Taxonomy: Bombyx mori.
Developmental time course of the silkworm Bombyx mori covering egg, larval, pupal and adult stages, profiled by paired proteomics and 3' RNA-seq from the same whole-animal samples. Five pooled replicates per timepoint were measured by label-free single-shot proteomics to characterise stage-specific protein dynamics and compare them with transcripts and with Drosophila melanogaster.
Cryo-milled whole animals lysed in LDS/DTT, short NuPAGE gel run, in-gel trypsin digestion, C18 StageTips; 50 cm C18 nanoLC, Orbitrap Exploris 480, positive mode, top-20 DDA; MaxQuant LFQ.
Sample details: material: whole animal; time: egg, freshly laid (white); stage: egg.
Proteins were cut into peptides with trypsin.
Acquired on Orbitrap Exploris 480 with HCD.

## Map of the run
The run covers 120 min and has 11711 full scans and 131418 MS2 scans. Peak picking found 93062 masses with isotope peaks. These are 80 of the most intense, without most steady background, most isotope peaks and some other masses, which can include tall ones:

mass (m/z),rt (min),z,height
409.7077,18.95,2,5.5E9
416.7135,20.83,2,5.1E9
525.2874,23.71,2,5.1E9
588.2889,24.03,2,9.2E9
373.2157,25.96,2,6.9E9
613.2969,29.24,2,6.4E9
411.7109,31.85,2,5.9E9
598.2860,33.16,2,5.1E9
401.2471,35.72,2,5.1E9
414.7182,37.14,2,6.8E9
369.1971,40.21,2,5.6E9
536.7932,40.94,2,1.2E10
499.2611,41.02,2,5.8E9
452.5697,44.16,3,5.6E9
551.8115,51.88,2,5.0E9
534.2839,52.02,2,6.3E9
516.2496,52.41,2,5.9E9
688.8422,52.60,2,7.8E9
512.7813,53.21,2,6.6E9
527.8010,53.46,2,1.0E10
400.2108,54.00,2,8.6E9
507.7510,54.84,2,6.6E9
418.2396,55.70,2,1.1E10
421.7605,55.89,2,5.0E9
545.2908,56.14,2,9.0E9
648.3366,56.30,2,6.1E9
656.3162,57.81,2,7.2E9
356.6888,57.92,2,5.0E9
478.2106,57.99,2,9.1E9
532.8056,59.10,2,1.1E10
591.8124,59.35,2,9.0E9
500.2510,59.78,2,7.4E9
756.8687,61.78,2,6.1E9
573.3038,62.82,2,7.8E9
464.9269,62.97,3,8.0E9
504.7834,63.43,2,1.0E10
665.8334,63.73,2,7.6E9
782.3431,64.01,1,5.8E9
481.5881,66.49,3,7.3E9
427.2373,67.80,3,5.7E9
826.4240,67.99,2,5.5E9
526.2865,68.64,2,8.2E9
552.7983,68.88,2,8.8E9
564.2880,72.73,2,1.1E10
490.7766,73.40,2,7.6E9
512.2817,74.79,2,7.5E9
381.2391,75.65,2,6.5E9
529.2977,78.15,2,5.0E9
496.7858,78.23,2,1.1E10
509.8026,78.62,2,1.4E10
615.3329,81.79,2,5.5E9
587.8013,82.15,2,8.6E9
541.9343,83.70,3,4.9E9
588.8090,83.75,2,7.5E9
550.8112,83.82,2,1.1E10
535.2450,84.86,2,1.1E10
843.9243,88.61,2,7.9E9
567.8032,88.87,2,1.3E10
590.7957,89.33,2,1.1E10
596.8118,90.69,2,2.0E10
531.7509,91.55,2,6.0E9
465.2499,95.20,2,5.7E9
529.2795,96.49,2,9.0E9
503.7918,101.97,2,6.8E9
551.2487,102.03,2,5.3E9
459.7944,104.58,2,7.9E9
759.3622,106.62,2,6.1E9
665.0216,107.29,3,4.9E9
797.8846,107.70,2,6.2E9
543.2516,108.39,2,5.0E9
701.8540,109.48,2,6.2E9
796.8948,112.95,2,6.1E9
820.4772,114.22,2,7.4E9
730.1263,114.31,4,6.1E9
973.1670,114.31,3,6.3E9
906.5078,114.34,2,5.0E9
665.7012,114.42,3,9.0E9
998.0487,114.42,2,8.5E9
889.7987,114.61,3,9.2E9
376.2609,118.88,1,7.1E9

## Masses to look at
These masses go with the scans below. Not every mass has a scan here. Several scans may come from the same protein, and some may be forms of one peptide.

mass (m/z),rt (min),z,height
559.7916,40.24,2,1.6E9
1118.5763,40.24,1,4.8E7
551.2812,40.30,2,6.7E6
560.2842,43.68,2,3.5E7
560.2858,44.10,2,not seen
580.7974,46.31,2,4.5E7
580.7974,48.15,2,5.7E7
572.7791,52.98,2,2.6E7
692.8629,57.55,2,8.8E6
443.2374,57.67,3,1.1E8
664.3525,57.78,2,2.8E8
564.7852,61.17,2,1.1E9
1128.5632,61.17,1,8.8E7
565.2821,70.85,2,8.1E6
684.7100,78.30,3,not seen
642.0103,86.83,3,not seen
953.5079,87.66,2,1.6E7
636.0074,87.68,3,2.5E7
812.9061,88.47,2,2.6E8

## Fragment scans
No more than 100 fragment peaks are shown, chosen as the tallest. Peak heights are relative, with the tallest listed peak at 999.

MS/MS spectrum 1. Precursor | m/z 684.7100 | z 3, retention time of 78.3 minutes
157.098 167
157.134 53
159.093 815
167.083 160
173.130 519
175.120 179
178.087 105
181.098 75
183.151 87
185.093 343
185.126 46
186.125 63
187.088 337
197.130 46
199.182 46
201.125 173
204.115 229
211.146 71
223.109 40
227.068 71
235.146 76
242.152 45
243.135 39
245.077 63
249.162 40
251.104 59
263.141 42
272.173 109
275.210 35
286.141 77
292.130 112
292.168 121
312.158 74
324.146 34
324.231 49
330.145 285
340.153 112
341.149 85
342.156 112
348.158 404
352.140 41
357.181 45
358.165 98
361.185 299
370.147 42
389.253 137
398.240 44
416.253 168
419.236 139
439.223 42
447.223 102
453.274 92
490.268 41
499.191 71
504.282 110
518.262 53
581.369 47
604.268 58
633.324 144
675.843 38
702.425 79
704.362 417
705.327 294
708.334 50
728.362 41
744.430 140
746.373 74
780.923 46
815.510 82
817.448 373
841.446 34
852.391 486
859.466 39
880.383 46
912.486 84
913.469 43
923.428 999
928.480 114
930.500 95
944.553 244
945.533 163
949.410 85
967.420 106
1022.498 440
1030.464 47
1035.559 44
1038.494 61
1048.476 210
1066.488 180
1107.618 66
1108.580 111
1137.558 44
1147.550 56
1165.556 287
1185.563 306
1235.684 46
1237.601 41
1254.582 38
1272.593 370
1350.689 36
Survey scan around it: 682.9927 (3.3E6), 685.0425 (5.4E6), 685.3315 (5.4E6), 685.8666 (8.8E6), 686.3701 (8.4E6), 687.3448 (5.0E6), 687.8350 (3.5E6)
What each peak is: a2 173.130; b2 201.125; y2 275.210; internal PIL 324.231; y4 389.253; internal PILE 453.274; y5 504.282; y6 633.324; b6 702.425; y7 704.362; y14^2+ 780.923; b7 815.510; y8 817.448; y9-NH3 928.480; b8 944.553; b9 1107.618; y10 1108.580; b10 1235.684; y12 1350.689
Potential peptides: {"SIYKPILEYQLAEDGGKK": "99%"}

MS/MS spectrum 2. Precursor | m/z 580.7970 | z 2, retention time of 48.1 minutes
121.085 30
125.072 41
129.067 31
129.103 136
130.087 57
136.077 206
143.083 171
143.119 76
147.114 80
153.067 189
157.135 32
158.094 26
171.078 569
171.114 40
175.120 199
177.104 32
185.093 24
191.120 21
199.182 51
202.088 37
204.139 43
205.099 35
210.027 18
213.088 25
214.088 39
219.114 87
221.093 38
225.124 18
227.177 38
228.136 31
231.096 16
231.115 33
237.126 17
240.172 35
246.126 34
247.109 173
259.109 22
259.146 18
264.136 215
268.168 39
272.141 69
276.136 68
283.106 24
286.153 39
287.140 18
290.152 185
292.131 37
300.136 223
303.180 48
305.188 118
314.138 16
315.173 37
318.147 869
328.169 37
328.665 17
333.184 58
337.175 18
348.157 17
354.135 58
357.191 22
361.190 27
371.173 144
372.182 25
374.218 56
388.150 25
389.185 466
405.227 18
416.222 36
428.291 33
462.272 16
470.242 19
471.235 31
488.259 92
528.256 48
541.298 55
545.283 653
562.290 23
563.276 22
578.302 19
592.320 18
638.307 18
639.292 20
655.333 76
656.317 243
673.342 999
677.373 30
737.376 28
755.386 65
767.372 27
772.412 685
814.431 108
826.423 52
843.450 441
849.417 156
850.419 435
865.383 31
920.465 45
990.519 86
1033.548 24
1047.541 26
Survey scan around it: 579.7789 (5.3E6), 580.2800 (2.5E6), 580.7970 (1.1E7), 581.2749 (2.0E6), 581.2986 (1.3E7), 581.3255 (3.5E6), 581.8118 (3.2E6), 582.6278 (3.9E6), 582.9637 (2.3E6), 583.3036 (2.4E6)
What each peak is: a2 143.083; internal AV-CO 143.119; b2-H2O 153.067; y1-NH3 158.094; b2 171.078; internal AV 171.114; y1 175.120; internal GF-CO 177.104; internal FA-CO 191.120; internal GF 205.099; internal FA 219.114; internal VQ 228.136; internal GFA 276.136; y2-NH3 286.153; a3 290.152; b3-H2O 300.136; y2 303.180; b3 318.147; y6-NH3^2+ 328.665; y6^2+ 337.175; y3-NH3 357.191; a4 361.190; b4-H2O 371.173; y3 374.218; b4 389.185; b5-H2O 470.242; y4-NH3 471.235; b5 488.259; y5-NH3 528.256; y5 545.283; y6-NH3 656.317; b7 673.342; y7-NH3 755.386; y7 772.412; y8-NH3 826.423; y8 843.450; y9 990.519; y10 1047.541
Potential peptides: {"[+42.0106]-AGFAVQGNAQR": "90%"}

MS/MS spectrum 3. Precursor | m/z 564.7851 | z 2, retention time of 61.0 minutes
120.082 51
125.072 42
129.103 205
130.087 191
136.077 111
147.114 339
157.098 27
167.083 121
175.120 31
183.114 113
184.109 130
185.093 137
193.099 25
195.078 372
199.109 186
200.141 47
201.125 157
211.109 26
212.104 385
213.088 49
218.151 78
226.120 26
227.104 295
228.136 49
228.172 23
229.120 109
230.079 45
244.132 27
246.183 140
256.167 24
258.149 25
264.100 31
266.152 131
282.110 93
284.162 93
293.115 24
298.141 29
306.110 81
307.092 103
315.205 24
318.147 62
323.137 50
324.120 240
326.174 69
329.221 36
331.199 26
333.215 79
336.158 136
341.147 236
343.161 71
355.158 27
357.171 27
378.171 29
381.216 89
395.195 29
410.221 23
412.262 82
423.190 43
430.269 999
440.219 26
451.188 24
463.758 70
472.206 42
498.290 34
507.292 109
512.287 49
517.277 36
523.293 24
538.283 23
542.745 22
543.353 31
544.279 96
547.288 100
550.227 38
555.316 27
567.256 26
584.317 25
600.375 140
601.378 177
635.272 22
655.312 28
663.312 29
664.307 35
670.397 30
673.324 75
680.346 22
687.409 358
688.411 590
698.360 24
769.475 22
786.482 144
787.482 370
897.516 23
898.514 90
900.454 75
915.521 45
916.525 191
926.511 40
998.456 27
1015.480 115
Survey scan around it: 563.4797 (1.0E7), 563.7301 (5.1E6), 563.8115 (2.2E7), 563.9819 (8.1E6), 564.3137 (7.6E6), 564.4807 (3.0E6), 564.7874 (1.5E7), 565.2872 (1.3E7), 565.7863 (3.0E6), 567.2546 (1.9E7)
What each peak is: y1-H2O 129.103; y1-NH3 130.087; imm(Y) 136.077; y1 147.114; y2-H2O 200.141; a2 201.125; b2-H2O 211.109; y2 218.151; b2 229.120; b3 343.161; y3 381.216; y4 544.279; y5-H2O 655.312; y5 673.324; y7 900.454; y8-NH3 998.456; y8 1015.480
Potential peptides: {"IDNLEYYAK": "99%"}

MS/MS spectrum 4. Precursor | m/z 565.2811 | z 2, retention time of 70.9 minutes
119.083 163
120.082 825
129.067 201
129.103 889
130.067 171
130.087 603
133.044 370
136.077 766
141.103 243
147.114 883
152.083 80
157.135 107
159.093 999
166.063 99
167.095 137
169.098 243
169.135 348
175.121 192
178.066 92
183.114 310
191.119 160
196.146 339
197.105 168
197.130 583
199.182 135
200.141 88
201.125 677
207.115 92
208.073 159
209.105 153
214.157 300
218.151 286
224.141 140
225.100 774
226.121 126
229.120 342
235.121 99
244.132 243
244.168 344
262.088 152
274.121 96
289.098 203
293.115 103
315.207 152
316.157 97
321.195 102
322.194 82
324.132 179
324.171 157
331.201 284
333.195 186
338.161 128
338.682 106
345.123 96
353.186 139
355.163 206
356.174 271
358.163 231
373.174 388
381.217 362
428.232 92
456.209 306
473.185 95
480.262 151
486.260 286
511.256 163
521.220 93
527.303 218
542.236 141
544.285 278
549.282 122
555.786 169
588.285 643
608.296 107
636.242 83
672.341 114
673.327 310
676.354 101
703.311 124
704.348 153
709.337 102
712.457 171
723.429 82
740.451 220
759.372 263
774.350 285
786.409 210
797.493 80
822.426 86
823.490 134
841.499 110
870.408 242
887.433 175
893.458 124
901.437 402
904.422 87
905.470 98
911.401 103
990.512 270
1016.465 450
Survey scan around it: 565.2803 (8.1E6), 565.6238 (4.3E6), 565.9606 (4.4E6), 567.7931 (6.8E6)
Relative to scan 3, the neutral mass is about 0.99 Da heavier. Recurring here: scan 3's b2, y1, y2, y3, y4 and y5. Moved by the same mass: scan 3's y7 to 901.437, y8 to 1016.465.
What each peak is: y1-H2O 129.103; y1-NH3 130.087; imm(Y) 136.077; y1 147.114; y2-H2O 200.141; a2 201.125; y2 218.151; b2 229.120; internal N[+0.9840]LE 358.163; y3 381.217; y4 544.285; y5 673.327; y6 786.409; y7 901.437; y8 1016.465
Potential peptides: {"IDN[+0.9840]LEYYAK": "90%"}

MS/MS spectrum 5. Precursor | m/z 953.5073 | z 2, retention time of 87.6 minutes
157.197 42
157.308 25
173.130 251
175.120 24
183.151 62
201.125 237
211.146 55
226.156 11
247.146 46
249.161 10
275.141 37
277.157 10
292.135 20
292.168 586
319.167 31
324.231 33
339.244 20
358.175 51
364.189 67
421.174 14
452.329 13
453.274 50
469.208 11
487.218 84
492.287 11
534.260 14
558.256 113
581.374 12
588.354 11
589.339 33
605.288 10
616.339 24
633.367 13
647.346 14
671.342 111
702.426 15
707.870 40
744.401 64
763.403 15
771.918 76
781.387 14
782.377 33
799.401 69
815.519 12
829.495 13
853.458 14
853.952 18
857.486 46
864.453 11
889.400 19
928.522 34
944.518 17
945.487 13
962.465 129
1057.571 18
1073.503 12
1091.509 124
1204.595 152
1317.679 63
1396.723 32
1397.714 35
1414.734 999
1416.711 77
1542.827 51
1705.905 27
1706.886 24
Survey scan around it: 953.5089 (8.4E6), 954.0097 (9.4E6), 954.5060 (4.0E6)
Relative to scan 1, this peptide measures about 146.11 Da lighter. Shared peaks include that scan's b2 and b6. Moved by the same mass: scan 1's y5 to 358.175 (y4 here), y6 to 487.218 (y5 here), y7 to 558.256 (y6 here), y8 to 671.342 (y7 here), y10 to 962.465 (y9 here).
What each peak is: a2 173.130; internal PI-CO 183.151; b2 201.125; internal PI 211.146; internal KP 226.156; internal IY-CO 249.161; internal IY 277.157; internal YK 292.168; internal PIL 324.231; internal KPI 339.244; y4 358.175; b3 364.189; internal EYQ 421.174; internal KPIL 452.329; internal PILE 453.274; y5-H2O 469.208; y5 487.218; b4 492.287; internal LEYQ 534.260; y6 558.256; b5 589.339; internal PILEY 616.339; y7 671.342; b6 702.426; y13^2+ 707.870; internal PILEYQ 744.401; y14-NH3^2+ 763.403; y14^2+ 771.918; y8-H2O 781.387; y8-NH3 782.377; y8 799.401; y15^2+ 853.458; y9 962.465; y10-H2O 1073.503; y10 1091.509; y11 1204.595; y12 1317.679; y13-H2O 1396.723; y13-NH3 1397.714; y13 1414.734; y14 1542.827; y15 1705.905
Potential peptides: {"SIYKPILEYQLAED[-18.0106]GGK": "85%"}

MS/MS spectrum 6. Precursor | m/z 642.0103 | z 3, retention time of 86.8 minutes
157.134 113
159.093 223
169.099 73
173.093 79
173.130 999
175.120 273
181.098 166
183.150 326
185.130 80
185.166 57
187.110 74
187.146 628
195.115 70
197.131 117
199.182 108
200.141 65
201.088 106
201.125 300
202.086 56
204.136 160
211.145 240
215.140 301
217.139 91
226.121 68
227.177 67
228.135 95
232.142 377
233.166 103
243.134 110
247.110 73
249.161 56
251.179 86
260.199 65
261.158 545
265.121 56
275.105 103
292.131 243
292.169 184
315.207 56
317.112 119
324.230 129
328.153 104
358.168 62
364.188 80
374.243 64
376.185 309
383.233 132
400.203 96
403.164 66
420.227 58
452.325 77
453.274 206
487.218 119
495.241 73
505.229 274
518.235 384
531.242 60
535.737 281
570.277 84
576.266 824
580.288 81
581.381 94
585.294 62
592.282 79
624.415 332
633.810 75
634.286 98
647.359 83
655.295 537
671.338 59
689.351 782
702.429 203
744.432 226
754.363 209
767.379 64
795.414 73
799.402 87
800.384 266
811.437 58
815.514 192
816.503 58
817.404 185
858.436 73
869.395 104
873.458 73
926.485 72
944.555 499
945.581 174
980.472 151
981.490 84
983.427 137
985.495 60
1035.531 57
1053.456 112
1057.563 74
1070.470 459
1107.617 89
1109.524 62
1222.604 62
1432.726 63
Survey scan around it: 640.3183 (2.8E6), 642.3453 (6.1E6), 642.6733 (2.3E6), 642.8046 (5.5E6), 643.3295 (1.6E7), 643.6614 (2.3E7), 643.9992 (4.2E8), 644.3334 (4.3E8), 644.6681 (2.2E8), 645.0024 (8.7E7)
Against scan 5, this peptide measures about 18.01 Da heavier. The peaks in common include scan 5's b2, b3 and b6. Moved by the same mass: scan 5's y4 to 376.185, y5 to 505.229, y6 to 576.266, y7 to 689.351, y8 to 817.404.
What each peak is: a2 173.130; y2-NH3 187.110; b2 201.125; y2 204.136; y3 261.158; internal PIL 324.230; b3 364.188; y4 376.185; y8-H2O^2+ 400.203; internal KPIL 452.325; internal PILE 453.274; y5-H2O 487.218; y5 505.229; y6 576.266; y7-H2O 671.338; y7 689.351; b6 702.429; y8-H2O 799.402; y8-NH3 800.384; b7 815.514; y8 817.404; b8 944.555; y9 980.472; b9 1107.617; y10 1109.524; y11 1222.604
Potential peptides: {"SIYKPILEYQLAEDGGK": "99%"}

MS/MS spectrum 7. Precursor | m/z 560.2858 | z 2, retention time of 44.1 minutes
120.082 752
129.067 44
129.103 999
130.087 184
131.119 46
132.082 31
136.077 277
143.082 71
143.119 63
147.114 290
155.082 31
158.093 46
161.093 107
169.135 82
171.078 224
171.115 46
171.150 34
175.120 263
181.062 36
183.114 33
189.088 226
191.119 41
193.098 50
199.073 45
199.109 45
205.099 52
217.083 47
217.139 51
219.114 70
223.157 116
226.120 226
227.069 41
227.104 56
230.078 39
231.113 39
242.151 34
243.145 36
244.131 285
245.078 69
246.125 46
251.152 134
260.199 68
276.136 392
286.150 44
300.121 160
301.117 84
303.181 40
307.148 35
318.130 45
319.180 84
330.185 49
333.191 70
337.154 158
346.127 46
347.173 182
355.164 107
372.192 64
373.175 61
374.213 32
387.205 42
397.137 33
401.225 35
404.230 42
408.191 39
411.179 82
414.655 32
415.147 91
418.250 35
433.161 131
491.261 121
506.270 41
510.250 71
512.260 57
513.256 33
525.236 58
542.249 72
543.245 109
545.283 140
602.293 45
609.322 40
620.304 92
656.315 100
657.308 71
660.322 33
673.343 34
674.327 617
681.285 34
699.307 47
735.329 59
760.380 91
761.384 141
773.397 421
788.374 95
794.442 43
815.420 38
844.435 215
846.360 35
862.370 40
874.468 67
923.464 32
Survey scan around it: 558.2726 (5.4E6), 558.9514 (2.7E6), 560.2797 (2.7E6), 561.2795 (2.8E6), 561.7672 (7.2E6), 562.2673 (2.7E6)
Compared with scan 2, this peptide measures about 41.02 Da lighter. Shared peaks include that scan's y1, y2, y3 and y5.
What each peak is: imm(F) 120.082; b2 129.067; y1-NH3 158.093; y1 175.120; b3 276.136; y2-NH3 286.150; internal Q[+0.9840]GN 301.117; y2 303.181; a4 319.180; b4 347.173; y3 374.213; y7^2+ 387.205; y5 545.283; y6-NH3 657.308; y6 674.327; y7 773.397; y8 844.435
Potential peptides: {"AGFAVQ[+0.9840]GNAQR": "95%"}

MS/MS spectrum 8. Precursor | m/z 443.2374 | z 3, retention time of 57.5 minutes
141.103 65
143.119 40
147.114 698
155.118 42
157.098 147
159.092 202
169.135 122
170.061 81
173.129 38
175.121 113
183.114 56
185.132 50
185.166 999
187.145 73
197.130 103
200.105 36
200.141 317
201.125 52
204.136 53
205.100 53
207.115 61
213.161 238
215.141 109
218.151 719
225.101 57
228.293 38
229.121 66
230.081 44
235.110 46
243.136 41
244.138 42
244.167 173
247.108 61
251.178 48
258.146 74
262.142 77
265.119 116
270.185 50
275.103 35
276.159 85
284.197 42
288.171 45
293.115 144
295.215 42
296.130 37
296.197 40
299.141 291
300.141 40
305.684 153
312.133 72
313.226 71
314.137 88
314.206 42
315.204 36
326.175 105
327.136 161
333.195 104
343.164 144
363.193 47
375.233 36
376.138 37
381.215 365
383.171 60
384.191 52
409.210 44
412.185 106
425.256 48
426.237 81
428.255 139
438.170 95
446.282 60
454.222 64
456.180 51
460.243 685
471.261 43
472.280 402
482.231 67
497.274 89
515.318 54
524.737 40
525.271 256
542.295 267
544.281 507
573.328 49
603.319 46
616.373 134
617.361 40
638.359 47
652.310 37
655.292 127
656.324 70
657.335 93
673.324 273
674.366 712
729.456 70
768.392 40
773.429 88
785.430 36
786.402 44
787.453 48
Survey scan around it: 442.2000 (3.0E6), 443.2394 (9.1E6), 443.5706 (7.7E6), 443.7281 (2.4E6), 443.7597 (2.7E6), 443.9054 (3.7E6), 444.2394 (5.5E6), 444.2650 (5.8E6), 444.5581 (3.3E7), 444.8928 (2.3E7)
Compared with scan 3, the neutral mass is about 199.13 Da heavier. The peaks in common include that scan's y1, y2, y3, y4 and y5. Moved by the same mass: that scan's b2 to 428.255 (b4 here), b3 to 542.295 (b5 here).
What each peak is: y1 147.114; b2-NH3 183.114; b2 200.141; y2-NH3 201.125; y2 218.151; b3-H2O 295.215; b3-NH3 296.197; b3 313.226; internal IDN 343.164; y3 381.215; b4 428.255; internal EYY-H2O 438.170; internal EYY 456.180; internal KIDN 471.261; b5-NH3 525.271; b5 542.295; y4 544.281; b6-NH3 638.359; y5 673.324; y6-H2O 768.392; y6 786.402
Potential peptides: {"AKIDNLEYYAK": "99%"}

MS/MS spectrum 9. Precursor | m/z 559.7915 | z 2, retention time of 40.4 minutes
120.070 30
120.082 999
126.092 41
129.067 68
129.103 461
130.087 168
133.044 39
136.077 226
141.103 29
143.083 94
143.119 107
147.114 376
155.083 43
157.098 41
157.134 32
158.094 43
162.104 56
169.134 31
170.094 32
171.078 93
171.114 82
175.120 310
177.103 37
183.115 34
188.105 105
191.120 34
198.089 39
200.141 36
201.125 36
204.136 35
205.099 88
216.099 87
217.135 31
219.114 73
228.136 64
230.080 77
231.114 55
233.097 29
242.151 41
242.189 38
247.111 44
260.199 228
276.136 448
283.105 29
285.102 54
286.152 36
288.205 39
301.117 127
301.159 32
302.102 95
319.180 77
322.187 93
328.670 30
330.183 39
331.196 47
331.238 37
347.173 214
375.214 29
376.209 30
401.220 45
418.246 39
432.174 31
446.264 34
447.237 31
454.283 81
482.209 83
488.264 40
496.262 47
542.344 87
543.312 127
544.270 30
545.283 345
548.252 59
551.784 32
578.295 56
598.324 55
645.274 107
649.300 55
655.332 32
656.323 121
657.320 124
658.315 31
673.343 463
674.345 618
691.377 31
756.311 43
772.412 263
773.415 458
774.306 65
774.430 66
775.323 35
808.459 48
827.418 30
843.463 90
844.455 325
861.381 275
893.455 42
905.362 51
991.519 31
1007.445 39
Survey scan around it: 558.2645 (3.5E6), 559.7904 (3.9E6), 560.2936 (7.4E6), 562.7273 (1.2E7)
Relative to scan 7, this peptide measures about 0.99 Da lighter. Recurring here: scan 7's b2, b3, b4, y1 and y5. Shifted by that mass: that scan's y6 to 673.343, y7 to 772.412.
What each peak is: imm(F) 120.082; b2 129.067; y1-NH3 158.094; y1 175.120; b3 276.136; y2-NH3 286.152; a4 319.180; b4 347.173; y4 488.264; y5 545.283; y6 673.343; y7 772.412
Potential peptides: {"AGFAVQGNAQR": "99%"}

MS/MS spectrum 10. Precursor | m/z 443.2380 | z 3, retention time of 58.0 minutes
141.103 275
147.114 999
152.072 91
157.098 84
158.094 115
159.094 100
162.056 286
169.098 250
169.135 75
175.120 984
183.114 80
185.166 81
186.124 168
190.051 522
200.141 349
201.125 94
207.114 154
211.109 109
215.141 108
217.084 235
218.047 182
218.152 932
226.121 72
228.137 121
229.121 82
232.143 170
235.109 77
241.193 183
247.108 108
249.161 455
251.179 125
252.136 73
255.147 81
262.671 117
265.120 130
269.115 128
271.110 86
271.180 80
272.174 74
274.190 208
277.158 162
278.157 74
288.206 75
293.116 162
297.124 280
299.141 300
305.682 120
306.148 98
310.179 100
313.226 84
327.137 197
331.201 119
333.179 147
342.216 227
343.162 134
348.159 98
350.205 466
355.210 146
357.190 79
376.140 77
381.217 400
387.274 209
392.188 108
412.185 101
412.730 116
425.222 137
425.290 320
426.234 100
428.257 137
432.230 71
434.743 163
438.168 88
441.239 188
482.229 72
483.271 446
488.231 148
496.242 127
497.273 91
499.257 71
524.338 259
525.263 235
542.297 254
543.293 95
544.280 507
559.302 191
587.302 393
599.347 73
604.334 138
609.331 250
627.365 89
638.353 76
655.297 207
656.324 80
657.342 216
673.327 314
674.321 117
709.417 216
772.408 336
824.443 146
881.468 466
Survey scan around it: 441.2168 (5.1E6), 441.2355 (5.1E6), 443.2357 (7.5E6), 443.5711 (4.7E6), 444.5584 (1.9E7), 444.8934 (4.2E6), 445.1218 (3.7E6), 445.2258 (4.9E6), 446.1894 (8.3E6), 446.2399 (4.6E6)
Same precursor as scan 8. The peaks in common include that scan's b3, b4, b5, y1, y2, y3, y4 and y5.
What each peak is: y1 147.114; b2-NH3 183.114; b2 200.141; y2-NH3 201.125; y2 218.152; b3 313.226; internal IDN 343.162; y3 381.217; b4 428.257; b5 542.297; y4 544.280; b6-NH3 638.353; y5 673.327
Potential peptides: {"AKIDNLEYYAK": "99%"}

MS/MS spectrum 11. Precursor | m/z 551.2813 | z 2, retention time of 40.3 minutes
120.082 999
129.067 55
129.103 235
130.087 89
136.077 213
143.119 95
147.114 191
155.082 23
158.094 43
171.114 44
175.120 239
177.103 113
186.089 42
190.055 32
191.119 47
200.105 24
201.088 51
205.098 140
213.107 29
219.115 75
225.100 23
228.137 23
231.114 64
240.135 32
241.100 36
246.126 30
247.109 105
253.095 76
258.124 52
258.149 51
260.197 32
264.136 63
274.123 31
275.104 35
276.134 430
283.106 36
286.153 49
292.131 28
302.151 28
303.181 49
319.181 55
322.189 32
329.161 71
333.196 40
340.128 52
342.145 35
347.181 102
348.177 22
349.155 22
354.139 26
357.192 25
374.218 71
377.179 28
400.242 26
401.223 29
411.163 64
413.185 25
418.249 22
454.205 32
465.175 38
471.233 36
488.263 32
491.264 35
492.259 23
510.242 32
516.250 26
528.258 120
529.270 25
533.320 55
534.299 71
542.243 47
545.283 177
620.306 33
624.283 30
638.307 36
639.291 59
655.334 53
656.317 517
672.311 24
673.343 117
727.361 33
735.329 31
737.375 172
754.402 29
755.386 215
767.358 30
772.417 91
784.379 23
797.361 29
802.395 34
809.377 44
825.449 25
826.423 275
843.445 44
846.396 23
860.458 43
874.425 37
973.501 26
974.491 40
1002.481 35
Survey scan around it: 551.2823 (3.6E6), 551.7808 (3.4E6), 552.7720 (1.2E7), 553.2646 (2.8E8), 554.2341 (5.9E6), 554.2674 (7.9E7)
What each peak is: no assignments
Potential peptides: unassigned

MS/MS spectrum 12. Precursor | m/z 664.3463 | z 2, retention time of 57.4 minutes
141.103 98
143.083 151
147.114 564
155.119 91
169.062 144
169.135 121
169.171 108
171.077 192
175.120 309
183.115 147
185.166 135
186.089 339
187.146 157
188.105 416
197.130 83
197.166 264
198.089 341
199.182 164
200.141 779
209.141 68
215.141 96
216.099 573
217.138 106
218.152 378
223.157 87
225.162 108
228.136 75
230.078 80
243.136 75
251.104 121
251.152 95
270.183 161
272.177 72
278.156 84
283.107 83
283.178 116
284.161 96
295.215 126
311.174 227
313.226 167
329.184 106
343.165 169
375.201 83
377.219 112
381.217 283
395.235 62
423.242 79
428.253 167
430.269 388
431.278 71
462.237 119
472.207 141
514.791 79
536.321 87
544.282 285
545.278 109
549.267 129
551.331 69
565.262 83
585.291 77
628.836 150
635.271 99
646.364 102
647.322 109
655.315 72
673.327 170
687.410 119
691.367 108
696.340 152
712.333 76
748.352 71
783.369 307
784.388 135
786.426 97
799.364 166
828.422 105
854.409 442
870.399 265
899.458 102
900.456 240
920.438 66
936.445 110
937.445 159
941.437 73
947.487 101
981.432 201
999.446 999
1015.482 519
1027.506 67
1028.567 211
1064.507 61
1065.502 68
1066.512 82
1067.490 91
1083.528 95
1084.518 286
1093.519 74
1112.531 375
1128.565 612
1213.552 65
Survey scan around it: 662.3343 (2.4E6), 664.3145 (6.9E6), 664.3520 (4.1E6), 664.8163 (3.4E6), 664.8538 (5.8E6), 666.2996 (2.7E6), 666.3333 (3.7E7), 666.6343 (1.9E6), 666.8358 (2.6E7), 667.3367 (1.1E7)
The same neutral mass as scan 8, at another charge and at about the same time. Shared peaks include that scan's b2, b3, b4, y1, y2, y3, y4 and y5.
What each peak is: y1 147.114; b2-NH3 183.115; b2 200.141; y2 218.152; b3-H2O 295.215; b3 313.226; internal IDN 343.165; y3 381.217; b4 428.253; internal DNLE 472.207; y4 544.282; y10^2+ 628.836; y5-H2O 655.315; y5 673.327; y7 900.456; b8 947.487; y8 1015.482; b9-NH3 1093.519; y9 1128.565
Potential peptides: {"AKIDNLEYYAK": "90%"}

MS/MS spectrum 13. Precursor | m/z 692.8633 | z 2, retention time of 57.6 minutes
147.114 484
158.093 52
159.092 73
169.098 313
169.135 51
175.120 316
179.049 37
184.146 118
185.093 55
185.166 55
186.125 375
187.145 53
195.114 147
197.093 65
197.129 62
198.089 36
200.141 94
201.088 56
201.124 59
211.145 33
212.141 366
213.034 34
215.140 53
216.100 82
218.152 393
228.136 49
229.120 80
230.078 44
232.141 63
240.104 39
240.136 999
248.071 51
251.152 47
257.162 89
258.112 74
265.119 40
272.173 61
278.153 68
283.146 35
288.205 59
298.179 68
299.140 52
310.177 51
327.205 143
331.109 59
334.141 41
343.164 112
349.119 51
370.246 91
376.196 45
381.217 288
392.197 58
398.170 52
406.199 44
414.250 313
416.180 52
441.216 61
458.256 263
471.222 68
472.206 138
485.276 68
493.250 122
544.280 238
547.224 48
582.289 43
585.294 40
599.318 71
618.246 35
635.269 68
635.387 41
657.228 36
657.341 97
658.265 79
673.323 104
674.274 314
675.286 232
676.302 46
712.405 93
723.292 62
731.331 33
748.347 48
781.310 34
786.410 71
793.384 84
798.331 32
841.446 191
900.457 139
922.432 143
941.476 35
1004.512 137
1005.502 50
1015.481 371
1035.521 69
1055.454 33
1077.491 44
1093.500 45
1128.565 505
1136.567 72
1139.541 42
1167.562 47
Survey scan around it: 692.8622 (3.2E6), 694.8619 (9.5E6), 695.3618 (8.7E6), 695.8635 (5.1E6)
Compared with scan 10, this peptide measures about 57.02 Da heavier. Recurring here: scan 10's y1, y2, y3, y4 and y5. Moved by the same mass: that scan's b2 to 257.162, b3 to 370.246, b4 to 485.276, b5 to 599.318.
What each peak is: y1 147.114; y2-H2O 200.141; y2-NH3 201.124; y2 218.152; internal NL 228.136; internal ID 229.120; internal DN 230.078; b2-NH3 240.136; b2 257.162; internal IDN 343.164; b3 370.246; y3 381.217; internal LEY 406.199; internal DNLE 472.206; b4 485.276; y4 544.280; b5-NH3 582.289; b5 599.318; y10^2+ 657.341; y5 673.323; b6 712.405; y6 786.410; b7 841.446; y7 900.457; b8 1004.512; y8 1015.481; y9 1128.565
Potential peptides: {"AK[+57.0215]IDNLEYYAK": "70%", "[+57.0215]-AKIDNLEYYAK": "5%"}

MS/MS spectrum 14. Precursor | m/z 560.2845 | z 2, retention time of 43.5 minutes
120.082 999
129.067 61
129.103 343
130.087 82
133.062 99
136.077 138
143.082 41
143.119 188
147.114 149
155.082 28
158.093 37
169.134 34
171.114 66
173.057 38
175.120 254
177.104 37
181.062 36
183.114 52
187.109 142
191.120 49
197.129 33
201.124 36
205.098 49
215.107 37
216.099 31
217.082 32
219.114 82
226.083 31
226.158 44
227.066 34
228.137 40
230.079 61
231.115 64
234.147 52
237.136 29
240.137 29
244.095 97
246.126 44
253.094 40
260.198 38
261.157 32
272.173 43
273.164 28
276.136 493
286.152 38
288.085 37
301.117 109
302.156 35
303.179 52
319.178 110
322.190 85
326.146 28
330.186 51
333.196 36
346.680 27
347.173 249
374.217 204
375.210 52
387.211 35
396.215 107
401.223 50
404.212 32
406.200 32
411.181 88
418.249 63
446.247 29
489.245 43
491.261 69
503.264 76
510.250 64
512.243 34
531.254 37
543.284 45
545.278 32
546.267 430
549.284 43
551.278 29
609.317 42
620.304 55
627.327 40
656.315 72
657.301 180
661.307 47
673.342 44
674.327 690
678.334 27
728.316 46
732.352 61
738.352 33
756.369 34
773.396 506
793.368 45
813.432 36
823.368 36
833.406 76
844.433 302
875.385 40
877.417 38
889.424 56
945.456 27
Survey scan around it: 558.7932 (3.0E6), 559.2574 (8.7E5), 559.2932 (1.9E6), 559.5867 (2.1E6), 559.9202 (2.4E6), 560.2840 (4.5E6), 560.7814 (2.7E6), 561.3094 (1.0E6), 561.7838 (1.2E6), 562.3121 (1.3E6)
The same precursor as scan 7. A modification may sit on another residue here, which would move the fragments between the two sites. Recurring here: that scan's b3, b4, y1, y2, y3, y6, y7 and y8.
What each peak is: imm(F) 120.082; b2 129.067; internal AV-CO 143.119; y1-NH3 158.093; internal AV 171.114; internal GN[+0.9840] 173.057; y1 175.120; internal GF-CO 177.104; internal FA-CO 191.120; internal GF 205.098; internal FA 219.114; internal VQ 228.137; internal GN[+0.9840]A 244.095; b3 276.136; y2-NH3 286.152; internal QGN[+0.9840] 301.117; y2 303.179; a4 319.178; b4 347.173; y3 374.217; a5 418.249; b5 446.247; y4 489.245; y5 546.267; precursor-H2O^2+ 551.278; y6-NH3 657.301; y6 674.327; y7-NH3 756.369; y7 773.396; y8 844.433; b10 945.456
Potential peptides: {"AGFAVQGN[+0.9840]AQR": "99%"}

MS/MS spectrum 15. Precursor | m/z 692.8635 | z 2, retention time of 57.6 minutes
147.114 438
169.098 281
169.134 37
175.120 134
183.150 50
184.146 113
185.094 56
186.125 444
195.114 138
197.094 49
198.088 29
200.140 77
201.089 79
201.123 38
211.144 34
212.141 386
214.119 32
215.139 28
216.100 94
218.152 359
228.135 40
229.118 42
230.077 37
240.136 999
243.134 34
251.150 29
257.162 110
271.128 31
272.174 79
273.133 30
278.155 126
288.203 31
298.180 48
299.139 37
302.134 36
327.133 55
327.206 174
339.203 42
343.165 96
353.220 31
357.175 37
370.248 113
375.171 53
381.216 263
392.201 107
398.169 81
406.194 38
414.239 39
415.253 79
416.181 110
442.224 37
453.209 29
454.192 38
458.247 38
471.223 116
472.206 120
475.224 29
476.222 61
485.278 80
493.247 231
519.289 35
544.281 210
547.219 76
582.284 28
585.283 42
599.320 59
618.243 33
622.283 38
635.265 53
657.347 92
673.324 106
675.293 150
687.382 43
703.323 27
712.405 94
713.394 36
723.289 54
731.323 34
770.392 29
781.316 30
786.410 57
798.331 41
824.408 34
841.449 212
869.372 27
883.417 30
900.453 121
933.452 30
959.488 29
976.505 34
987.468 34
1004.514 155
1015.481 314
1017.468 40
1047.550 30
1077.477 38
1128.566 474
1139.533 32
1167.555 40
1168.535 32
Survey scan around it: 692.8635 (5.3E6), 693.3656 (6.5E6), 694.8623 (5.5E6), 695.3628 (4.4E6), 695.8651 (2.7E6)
Compared with scan 10, this peptide measures about 57.02 Da heavier. Recurring here: that scan's y1, y2, y3, y4 and y5. Shifted by that mass: that scan's b2 to 257.162, b3 to 370.248, b4 to 485.278, b5 to 599.320.
What each peak is: y1 147.114; y2-H2O 200.140; y2-NH3 201.123; internal LE-CO 215.139; y2 218.152; internal NL 228.135; internal ID 229.118; internal DN 230.077; b2-NH3 240.136; internal LE 243.134; b2 257.162; internal IDN 343.165; b3-NH3 353.220; b3 370.248; y3 381.216; internal K[+57.0215]ID 414.239; internal DNLE 472.206; b4 485.278; y4 544.281; b5 599.320; y10^2+ 657.347; y5 673.324; b6 712.405; y6 786.410; b7 841.449; y7 900.453; b8 1004.514; y8 1015.481; y9 1128.566
Potential peptides: {"AK[+57.0215]IDNLEYYAK": "70%"}

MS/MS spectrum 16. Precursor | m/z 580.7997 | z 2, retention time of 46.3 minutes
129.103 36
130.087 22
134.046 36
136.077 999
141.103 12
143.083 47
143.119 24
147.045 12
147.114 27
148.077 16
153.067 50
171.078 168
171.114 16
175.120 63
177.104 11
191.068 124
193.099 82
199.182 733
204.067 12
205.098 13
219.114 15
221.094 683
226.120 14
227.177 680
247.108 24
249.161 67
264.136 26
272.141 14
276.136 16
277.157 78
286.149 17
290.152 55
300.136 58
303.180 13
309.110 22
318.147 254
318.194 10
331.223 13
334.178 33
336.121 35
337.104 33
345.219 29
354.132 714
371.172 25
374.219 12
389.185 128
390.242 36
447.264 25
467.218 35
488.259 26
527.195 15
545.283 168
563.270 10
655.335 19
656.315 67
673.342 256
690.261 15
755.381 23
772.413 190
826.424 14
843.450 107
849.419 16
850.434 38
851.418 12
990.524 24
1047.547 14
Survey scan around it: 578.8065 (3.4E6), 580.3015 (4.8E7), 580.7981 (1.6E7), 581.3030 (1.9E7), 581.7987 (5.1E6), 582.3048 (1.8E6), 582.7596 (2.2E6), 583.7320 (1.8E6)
Same precursor as scan 2, but 2 min earlier. The peaks in common include that scan's y1, y2, y3, y5, y7, y8, y9 and y10.
What each peak is: a2 143.083; b2-H2O 153.067; b2 171.078; y1 175.120; internal GFA 276.136; a3 290.152; b3-H2O 300.136; y2 303.180; b3 318.147; b4-H2O 371.172; y3 374.219; b4 389.185; b5 488.259; y5 545.283; b7-NH3 656.315; b7 673.342; y7-NH3 755.381; y7 772.413; y8-NH3 826.424; y8 843.450; y9 990.524; y10 1047.547
Potential peptides: {"[+42.0106]-AGFAVQGNAQR": "80%"}

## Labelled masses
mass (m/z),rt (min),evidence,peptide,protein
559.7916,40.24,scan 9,AGFAVQGNAQR,Apolipophorins (A0A8R2AKU9)
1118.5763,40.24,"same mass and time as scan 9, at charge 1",AGFAVQGNAQR,Apolipophorins (A0A8R2AKU9)
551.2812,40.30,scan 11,not assigned,-
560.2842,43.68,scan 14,AGFAVQGN[+0.9840]AQR,Apolipophorins (A0A8R2AKU9)
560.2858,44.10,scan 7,AGFAVQ[+0.9840]GNAQR,Apolipophorins (A0A8R2AKU9)
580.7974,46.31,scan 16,[+42.0106]-AGFAVQGNAQR (uncertain),"Apolipophorins (A0A8R2AKU9), if the peptide is right"
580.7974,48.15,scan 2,[+42.0106]-AGFAVQGNAQR,Apolipophorins (A0A8R2AKU9)
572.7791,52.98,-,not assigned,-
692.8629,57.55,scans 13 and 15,AK[+57.0215]IDNLEYYAK (uncertain),"Apolipophorins (A0A8R2AKU9), if the peptide is right"
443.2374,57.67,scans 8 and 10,AKIDNLEYYAK,Apolipophorins (A0A8R2AKU9)
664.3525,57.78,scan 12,AKIDNLEYYAK,Apolipophorins (A0A8R2AKU9)
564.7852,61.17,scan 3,IDNLEYYAK,Apolipophorins (A0A8R2AKU9)
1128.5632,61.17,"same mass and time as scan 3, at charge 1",IDNLEYYAK,Apolipophorins (A0A8R2AKU9)
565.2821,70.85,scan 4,IDN[+0.9840]LEYYAK,Apolipophorins (A0A8R2AKU9)
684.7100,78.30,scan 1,SIYKPILEYQLAEDGGKK,Apolipophorins (A0A8R2AKU9)
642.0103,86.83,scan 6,SIYKPILEYQLAEDGGK,Apolipophorins (A0A8R2AKU9)
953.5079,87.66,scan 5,SIYKPILEYQLAED[-18.0106]GGK,Apolipophorins (A0A8R2AKU9)
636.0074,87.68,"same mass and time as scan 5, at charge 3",SIYKPILEYQLAED[-18.0106]GGK,Apolipophorins (A0A8R2AKU9)
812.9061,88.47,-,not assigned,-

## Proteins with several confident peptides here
- Scans 1, 2, 3, 4, 5, 6, 7, 8, 9, 10, 12 and 14: 5 peptides of Apolipophorins (A0A8R2AKU9). These scans cover residues 1075-1114 of its 3314 residues. Scans 13, 15 and 16 may belong here too.